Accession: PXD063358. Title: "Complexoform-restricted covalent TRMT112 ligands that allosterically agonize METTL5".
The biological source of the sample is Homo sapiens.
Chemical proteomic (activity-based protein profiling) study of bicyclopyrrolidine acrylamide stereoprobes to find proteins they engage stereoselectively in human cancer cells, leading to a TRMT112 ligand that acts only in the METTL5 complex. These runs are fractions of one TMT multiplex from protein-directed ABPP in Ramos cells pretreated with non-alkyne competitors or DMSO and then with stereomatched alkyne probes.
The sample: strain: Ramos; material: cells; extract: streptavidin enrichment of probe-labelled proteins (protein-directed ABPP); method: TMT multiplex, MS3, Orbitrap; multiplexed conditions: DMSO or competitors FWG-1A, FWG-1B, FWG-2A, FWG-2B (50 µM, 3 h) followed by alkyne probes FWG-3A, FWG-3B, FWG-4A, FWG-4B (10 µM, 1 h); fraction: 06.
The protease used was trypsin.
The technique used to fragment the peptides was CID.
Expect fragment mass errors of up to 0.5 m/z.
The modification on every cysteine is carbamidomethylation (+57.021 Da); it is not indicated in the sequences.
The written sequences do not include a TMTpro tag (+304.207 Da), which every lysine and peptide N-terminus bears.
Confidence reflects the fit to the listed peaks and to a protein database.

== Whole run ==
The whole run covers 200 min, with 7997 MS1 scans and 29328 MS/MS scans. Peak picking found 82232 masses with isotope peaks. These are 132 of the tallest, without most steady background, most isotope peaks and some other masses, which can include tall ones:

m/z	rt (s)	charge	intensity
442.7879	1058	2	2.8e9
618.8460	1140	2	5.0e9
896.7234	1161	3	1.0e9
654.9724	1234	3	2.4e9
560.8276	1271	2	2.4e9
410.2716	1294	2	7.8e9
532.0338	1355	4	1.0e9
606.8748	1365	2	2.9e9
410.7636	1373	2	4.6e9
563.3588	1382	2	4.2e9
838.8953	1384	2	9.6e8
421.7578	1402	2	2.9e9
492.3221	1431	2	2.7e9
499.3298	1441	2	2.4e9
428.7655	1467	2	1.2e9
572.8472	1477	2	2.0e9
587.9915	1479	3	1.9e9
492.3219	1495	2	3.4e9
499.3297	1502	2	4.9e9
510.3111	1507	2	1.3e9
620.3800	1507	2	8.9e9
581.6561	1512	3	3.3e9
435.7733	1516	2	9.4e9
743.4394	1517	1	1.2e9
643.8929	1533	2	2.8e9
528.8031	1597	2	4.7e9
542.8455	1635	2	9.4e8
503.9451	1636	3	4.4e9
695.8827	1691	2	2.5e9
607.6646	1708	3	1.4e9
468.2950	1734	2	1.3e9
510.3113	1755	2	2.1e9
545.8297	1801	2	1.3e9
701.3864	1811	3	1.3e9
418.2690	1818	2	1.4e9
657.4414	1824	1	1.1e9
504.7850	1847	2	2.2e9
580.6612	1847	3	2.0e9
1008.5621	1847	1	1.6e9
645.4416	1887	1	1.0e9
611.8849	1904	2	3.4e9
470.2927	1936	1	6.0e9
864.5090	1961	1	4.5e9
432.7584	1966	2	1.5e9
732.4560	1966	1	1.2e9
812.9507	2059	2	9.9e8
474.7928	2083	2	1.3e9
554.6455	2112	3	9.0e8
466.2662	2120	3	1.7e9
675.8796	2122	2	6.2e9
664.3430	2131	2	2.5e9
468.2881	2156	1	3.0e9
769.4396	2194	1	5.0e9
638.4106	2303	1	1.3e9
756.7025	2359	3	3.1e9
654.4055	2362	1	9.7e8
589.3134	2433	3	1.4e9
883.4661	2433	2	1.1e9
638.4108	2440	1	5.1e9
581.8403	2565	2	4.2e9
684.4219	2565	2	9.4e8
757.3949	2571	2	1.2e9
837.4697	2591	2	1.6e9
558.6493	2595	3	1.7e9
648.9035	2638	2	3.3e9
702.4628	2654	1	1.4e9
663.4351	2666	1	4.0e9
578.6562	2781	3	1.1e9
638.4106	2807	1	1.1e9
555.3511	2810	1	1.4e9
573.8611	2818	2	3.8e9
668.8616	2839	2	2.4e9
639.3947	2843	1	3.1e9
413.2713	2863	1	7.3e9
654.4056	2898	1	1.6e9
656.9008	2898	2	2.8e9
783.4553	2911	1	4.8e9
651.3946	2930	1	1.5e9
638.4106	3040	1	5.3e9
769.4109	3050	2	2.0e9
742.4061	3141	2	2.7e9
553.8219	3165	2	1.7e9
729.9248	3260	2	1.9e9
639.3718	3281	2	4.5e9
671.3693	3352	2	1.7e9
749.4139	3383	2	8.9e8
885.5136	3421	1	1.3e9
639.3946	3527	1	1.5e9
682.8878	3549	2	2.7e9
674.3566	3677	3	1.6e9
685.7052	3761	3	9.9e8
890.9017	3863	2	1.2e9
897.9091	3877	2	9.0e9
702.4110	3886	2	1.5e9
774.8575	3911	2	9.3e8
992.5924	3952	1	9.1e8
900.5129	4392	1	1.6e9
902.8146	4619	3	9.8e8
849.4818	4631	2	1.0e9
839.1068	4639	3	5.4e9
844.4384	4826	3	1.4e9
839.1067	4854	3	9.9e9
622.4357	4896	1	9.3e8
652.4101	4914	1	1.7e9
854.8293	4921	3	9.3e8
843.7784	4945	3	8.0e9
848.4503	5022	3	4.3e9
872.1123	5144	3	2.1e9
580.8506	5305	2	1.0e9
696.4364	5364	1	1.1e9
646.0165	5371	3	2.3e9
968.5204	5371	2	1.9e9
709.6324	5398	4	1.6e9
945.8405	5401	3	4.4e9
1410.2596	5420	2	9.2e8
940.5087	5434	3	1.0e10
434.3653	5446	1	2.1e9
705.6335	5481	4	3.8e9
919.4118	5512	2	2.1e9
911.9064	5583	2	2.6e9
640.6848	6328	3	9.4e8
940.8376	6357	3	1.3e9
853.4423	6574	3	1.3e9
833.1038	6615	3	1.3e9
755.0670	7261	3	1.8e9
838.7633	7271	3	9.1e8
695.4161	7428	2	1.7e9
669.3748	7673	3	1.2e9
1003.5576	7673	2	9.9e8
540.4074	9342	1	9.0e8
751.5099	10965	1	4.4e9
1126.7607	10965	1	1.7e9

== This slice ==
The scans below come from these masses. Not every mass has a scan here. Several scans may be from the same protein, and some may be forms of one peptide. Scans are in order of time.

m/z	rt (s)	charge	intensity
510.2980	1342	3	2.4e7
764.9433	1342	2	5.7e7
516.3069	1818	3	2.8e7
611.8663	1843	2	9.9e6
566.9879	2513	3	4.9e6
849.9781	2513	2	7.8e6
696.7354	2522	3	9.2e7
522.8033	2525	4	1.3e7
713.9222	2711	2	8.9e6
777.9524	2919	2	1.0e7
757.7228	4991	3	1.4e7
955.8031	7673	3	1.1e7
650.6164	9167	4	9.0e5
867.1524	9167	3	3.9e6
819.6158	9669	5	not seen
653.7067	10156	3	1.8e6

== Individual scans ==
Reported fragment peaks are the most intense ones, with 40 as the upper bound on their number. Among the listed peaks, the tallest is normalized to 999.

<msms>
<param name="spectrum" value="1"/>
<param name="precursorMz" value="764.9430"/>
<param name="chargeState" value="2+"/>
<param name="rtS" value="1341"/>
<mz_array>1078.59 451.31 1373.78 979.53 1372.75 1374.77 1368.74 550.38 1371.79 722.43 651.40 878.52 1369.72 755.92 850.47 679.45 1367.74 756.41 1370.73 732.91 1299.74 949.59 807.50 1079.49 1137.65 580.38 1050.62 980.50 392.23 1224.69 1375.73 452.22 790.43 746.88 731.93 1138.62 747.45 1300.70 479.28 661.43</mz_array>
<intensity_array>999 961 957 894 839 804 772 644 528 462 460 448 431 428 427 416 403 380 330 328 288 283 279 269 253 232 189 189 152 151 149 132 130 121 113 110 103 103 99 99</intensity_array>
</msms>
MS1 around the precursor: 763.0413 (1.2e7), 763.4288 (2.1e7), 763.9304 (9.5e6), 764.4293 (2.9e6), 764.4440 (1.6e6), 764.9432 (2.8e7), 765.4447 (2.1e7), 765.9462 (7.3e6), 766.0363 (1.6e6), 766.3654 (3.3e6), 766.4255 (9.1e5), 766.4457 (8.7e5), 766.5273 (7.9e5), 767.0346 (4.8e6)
Top candidate: SSTAAQEVK [secure, 99%]
Peak annotations:
- 1078.59: b8
- 451.31: y1 or a2
- 979.53: b7
- 550.38: y2
- 722.43: b5
- 651.40: b4
- 878.52: y5
- 755.92: precursor-H2O++
- 850.47: b6
- 679.45: y3
- 949.59: y6
- 807.50: y4
- 1079.49: b8 isotope
- 1137.65: y8
- 580.38: b3
- 1050.62: y7
- 980.50: b7 isotope
- 392.23: b1
- 790.43: y4-NH3
- 1138.62: y8 isotope
- 479.28: b2
- 661.43: y3-H2O

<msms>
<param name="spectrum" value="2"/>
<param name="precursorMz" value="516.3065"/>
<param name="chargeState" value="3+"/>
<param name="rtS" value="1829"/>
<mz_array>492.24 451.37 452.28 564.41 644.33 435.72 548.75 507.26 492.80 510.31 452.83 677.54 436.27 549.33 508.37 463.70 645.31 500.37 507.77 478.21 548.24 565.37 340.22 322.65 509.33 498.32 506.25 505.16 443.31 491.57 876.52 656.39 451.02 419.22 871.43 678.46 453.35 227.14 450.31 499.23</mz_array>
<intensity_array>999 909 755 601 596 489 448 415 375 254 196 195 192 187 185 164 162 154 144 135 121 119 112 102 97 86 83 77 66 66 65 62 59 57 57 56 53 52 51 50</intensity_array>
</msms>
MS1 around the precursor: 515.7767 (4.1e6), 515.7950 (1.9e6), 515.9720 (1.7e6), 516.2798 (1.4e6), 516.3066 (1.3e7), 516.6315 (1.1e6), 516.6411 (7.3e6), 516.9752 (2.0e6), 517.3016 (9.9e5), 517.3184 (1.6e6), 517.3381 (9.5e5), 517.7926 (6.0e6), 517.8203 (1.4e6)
Top candidate: HSDPELLK [secure, 99%]
Peak annotations:
- 492.24: b6++
- 451.37: y1
- 564.41: y2
- 644.33: b3
- 435.72: b5++
- 548.75: b7++
- 677.54: y3
- 645.31: b3 isotope
- 565.37: y2 isotope
- 322.65: b3++
- 443.31: y5-H2O++
- 678.46: y3 isotope

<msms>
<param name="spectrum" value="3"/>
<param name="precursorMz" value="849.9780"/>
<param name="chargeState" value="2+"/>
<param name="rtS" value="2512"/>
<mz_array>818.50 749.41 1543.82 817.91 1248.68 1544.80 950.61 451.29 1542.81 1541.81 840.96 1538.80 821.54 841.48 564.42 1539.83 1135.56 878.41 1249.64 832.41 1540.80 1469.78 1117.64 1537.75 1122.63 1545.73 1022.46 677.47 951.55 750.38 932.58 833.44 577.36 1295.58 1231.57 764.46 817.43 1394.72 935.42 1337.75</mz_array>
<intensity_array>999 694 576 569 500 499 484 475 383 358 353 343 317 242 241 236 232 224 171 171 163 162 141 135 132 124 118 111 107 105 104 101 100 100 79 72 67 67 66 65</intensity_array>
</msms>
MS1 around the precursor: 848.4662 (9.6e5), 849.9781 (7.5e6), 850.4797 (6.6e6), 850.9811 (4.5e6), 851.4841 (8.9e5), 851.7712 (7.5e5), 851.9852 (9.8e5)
Top candidate: GSQGDEGSLLK [secure, 99%]
Peak annotations:
- 749.41: b5
- 1248.68: b10
- 950.61: y6
- 451.29: y1
- 840.96: precursor-H2O++
- 821.54: y5
- 564.42: y2
- 1135.56: b9
- 878.41: b6
- 1249.64: b10 isotope
- 1117.64: b9-H2O
- 1122.63: y8
- 1022.46: b8
- 677.47: y3
- 951.55: y6 isotope
- 750.38: b5 isotope
- 932.58: y6-H2O
- 577.36: b3
- 1231.57: b10-NH3
- 764.46: y4
- 935.42: b7
- 1337.75: y10

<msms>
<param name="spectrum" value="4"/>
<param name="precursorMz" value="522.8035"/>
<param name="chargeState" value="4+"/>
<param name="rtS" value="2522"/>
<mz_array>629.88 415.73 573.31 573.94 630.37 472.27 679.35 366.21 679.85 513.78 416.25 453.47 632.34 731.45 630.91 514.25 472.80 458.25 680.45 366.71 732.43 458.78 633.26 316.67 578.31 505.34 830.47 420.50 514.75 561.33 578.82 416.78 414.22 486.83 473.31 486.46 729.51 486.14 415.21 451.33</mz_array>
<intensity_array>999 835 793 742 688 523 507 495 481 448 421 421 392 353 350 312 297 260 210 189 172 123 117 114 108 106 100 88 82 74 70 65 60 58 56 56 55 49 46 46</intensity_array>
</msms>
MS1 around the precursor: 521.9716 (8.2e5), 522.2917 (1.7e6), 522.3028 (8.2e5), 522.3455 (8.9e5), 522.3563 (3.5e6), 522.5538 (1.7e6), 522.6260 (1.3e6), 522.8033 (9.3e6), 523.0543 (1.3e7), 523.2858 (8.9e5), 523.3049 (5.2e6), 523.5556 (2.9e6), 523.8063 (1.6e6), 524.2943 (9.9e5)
Top candidate: AGGAAVVITEPEHTK [secure, 99%]
Peak annotations:
- 629.88: y8++
- 415.73: b7++
- 573.31: y7++
- 472.27: b8++
- 679.35: y9++
- 513.78: b9-H2O++
- 453.47: y9+++
- 632.34: b5
- 731.45: b6
- 458.25: y5++
- 732.43: b6 isotope
- 633.26: b5 isotope
- 316.67: b5++
- 578.31: b10-H2O++
- 830.47: b7
- 420.50: y8+++
- 561.33: b4
- 486.46: y10+++
- 451.33: y1

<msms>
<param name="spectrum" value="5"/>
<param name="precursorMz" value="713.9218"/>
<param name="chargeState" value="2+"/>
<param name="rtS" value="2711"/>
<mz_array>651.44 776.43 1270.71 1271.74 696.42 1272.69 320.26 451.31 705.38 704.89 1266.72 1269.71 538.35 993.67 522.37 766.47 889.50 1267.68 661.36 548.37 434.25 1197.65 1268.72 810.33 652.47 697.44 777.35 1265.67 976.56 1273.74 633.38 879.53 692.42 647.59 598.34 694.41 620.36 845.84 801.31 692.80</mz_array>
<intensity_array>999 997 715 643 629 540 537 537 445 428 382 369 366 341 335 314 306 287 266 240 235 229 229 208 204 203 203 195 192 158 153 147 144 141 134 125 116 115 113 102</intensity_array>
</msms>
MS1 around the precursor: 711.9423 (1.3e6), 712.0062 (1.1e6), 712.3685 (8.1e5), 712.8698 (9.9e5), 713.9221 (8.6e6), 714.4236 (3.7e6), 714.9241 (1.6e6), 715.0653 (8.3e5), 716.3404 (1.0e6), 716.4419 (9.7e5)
Top candidate: ENIDLSK [favoured, 65%]; or ENLDLSK [outside chance, 30%]
I/L variants: identical fragment masses.
Peak annotations under the best match:
- 651.44: y3
- 776.43: b4
- 451.31: y1
- 705.38: precursor-H2O++
- 538.35: y2
- 993.67: y6
- 766.47: y4
- 889.50: b5
- 661.36: b3
- 548.37: b2
- 434.25: b1
- 652.47: y3 isotope
- 777.35: b4 isotope
- 976.56: b6
- 633.38: a3 or y3-H2O
- 879.53: y5

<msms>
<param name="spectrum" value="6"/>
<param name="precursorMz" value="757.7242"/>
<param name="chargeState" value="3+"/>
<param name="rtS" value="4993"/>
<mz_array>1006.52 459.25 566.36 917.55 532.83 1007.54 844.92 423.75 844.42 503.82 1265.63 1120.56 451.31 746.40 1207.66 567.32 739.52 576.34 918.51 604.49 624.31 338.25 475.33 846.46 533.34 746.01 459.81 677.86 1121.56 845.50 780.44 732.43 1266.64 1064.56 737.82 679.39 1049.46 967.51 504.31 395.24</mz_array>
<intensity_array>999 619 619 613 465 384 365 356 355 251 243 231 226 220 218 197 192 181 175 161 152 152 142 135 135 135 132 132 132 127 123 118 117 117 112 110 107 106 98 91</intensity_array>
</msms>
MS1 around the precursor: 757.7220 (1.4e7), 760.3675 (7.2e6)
Top candidate: AVEQGGAFSNPETLDLYR [secure, 99%]
Peak annotations:
- 1006.52: y8
- 459.25: b7++
- 566.36: y4
- 917.55: b7
- 532.83: b8++
- 1007.54: y8 isotope
- 423.75: b6++
- 844.42: b14-H2O++
- 503.82: y8++
- 1265.63: b10
- 1120.56: y9
- 451.31: y3
- 746.40: b12++
- 1207.66: y10
- 567.32: y4 isotope
- 576.34: b9++ or a3
- 918.51: b7 isotope
- 604.49: y10++ or b3
- 624.31: b10-H2O++
- 338.25: y2
- 475.33: b2
- 846.46: b6
- 677.86: y11++
- 1121.56: y9 isotope
- 780.44: y6
- 732.43: b4
- 1266.64: b10 isotope
- 1064.56: b8
- 679.39: y5
- 1049.46: b17++
- 967.51: b16++
- 395.24: b5++

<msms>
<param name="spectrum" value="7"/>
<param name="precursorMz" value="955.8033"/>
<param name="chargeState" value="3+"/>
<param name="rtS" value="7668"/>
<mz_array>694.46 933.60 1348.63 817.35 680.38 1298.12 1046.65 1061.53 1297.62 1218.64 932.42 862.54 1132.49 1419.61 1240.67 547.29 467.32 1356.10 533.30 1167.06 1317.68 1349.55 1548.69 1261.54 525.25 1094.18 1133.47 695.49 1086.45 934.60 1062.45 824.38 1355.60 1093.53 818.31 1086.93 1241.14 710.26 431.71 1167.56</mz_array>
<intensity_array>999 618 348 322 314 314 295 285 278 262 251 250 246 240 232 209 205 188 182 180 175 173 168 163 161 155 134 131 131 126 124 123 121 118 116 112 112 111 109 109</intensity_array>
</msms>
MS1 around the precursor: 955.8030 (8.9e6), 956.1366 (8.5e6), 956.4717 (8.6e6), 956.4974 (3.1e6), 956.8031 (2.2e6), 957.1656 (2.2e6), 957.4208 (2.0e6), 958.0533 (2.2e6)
Top candidate: ELFPAALGDVEASEAEDHFFNPR [secure, 99%]
Peak annotations:
- 694.46: b3
- 933.60: b6
- 1348.63: y11
- 817.35: y6
- 680.38: y5
- 1298.12: b21++
- 1046.65: b7
- 1061.53: y8
- 1218.64: b9
- 932.42: y7
- 862.54: b5
- 1132.49: y9
- 1419.61: y12
- 1240.67: b20++
- 547.29: b2
- 533.30: y4
- 1167.06: b19++
- 1317.68: b10
- 1349.55: y11 isotope
- 1548.69: y13
- 1261.54: y10
- 1133.47: y9 isotope
- 695.49: b3 isotope
- 1086.45: y20++
- 934.60: b6 isotope
- 1062.45: y8 isotope
- 824.38: y14++
- 1093.53: b18++
- 818.31: y6 isotope
- 710.26: y12++

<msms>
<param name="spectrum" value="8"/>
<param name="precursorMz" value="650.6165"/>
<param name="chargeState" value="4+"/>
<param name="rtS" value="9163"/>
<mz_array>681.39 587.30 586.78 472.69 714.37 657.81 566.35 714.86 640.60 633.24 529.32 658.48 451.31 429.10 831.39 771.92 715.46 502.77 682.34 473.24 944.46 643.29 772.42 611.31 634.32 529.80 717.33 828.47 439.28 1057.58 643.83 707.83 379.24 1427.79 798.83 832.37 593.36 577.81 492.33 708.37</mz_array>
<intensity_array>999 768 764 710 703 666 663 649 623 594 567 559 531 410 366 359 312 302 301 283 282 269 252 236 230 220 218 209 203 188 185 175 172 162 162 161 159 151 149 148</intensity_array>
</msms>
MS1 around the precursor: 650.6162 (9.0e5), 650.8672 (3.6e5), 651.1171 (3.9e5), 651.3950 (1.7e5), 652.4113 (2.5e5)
Top candidate: EDPANILQELPAPLLDDK [secure, 99%]
Peak annotations:
- 681.39: y3
- 586.78: y8++
- 714.37: b10++
- 657.81: b9++
- 566.35: y2
- 451.31: y1
- 831.39: b5
- 771.92: y11++
- 502.77: y6++
- 682.34: y3 isotope
- 944.46: b6
- 643.29: y9++
- 717.33: b4
- 828.47: y12++
- 1057.58: b7
- 707.83: y10++
- 1427.79: b10
- 798.83: b12++
- 832.37: b5 isotope
- 593.36: b8++

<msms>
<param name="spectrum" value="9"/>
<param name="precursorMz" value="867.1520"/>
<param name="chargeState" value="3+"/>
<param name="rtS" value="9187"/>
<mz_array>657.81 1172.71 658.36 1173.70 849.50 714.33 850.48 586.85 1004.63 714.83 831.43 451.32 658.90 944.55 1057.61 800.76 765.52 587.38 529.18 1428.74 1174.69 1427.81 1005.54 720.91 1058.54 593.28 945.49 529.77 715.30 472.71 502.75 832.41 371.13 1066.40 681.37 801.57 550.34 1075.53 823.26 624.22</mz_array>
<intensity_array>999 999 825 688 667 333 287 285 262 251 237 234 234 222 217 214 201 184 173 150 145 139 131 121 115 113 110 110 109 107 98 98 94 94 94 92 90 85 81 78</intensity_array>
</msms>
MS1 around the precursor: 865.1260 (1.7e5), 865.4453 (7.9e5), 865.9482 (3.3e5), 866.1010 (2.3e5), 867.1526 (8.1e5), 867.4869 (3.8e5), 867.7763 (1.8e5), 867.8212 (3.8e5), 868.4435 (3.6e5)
The same neutral mass as scan 8, in a different charge state and at about the same time. Recurring here: that scan's b7, b9++, b10, b10++, y1, y3, y6++ and y8++.
Top candidate: EDPANILQELPAPLLDDK [probable, 90%]
Peak annotations:
- 657.81: b9++
- 1172.71: y8
- 1173.70: y8 isotope
- 714.33: b10++
- 586.85: y8++
- 1004.63: y6
- 831.43: b5
- 451.32: y1
- 944.55: b6
- 1057.61: b7
- 1428.74: b10 isotope
- 1427.81: b10
- 1005.54: y6 isotope
- 1058.54: b7 isotope
- 945.49: b6 isotope
- 502.75: y6++
- 832.41: b5 isotope
- 681.37: y3
- 1075.53: y7 or b17++

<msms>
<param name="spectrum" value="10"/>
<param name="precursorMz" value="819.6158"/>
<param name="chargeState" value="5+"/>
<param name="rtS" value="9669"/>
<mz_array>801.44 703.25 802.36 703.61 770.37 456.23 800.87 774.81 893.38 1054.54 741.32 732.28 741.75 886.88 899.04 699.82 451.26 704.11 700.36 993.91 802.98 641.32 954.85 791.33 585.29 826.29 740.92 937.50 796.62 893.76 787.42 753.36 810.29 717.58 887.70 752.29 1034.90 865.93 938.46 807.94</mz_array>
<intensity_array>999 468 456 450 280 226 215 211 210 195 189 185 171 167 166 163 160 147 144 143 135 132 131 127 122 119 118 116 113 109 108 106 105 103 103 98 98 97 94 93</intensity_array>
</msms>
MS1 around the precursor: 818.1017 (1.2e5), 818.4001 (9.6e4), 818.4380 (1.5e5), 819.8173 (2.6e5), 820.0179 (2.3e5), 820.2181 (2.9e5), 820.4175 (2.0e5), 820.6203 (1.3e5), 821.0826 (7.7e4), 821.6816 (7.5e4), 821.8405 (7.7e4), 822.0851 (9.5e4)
Top candidate: RPSSVGELAS(ph)LGQELQAITTATTPSLDSEGQEPALR [outside chance, 25%]; or RPSS(ph)VGELASLGQELQAITTATTPSLDSEGQEPALR [outside chance, 25%]; or RPS(ph)SVGELASLGQELQAITTATTPSLDSEGQEPALR [outside chance, 20%]
The doubt is over which residue is modified.
Peak annotations under the best match:
- 770.37: y7
- 456.23: y4
- 800.87: y15++
- 1054.54: b17++
- 886.88: y17++
- 699.82: y13++
- 993.91: y19++
- 585.29: y5
- 937.50: y18++
- 753.36: y7-NH3

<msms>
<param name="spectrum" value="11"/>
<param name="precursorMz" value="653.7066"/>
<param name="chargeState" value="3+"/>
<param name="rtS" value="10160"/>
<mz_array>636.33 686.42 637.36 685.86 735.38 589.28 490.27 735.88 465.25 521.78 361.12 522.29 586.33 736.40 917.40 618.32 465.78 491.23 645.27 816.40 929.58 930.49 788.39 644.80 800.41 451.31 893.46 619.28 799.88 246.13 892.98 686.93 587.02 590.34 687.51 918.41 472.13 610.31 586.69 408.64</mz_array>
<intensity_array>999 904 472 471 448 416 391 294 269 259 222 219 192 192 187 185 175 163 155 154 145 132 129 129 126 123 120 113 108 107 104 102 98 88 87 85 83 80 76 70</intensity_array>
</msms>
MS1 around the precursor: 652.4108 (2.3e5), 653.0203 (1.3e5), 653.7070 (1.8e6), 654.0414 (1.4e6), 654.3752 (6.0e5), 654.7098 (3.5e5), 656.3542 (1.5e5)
Top candidate: VLGIELLEQAVEDAR [secure, 99%]
Peak annotations:
- 685.86: b10++
- 735.38: b11++
- 589.28: y5
- 490.27: y4
- 521.78: b7++
- 361.12: y3
- 586.33: b8++
- 917.40: y8
- 491.23: y4 isotope
- 816.40: b5
- 929.58: b6
- 788.39: y7
- 800.41: b12++
- 893.46: b14++
- 246.13: y2
- 590.34: y5 isotope
- 918.41: y8 isotope
- 408.64: b5++

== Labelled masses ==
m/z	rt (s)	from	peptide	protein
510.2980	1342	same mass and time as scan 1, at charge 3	SSTAAQEVK	RCC2
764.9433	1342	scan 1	SSTAAQEVK	RCC2
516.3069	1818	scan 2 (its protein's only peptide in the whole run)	HSDPELLK	PRIM2 (rests on one peptide)
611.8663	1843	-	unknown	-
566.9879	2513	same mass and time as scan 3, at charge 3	GSQGDEGSLLK	WDR62
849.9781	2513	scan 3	GSQGDEGSLLK	WDR62
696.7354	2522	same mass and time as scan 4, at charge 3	AGGAAVVITEPEHTK	RCC2
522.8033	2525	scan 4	AGGAAVVITEPEHTK	RCC2
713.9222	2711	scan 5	ENIDLSK (I or L uncertain)	AACS (or a close relative)
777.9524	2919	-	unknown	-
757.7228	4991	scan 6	AVEQGGAFSNPETLDLYR	AACS
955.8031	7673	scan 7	ELFPAALGDVEASEAEDHFFNPR	a variant or close relative of WDR62
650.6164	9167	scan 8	EDPANILQELPAPLLDDK	ELP4
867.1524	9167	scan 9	EDPANILQELPAPLLDDK	ELP4
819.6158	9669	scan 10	RPSSVGELAS(ph)LGQELQAITTATTPSLDSEGQEPALR (only a guess)	WDR62, if the peptide is right
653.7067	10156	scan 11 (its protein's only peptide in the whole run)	VLGIELLEQAVEDAR	TRMT2B (rests on one peptide)

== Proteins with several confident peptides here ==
- Scans 1 and 4: 2 peptides of Protein RCC2 (RCC2, Q9P258). These scans cover residues 78-92 and 471-479 of its 522 residues.
- Scans 3 and 7: 2 peptides of WD repeat-containing protein 62 (WDR62, O43379) or of its close relatives. Scan 10 may belong here too.
- Scans 5 and 6: 2 peptides of Acetoacetyl-CoA synthetase (AACS, Q86V21). These scans cover residues 246-252 and 647-664 of its 672 residues. 1 of the peptides could also come from a close relative.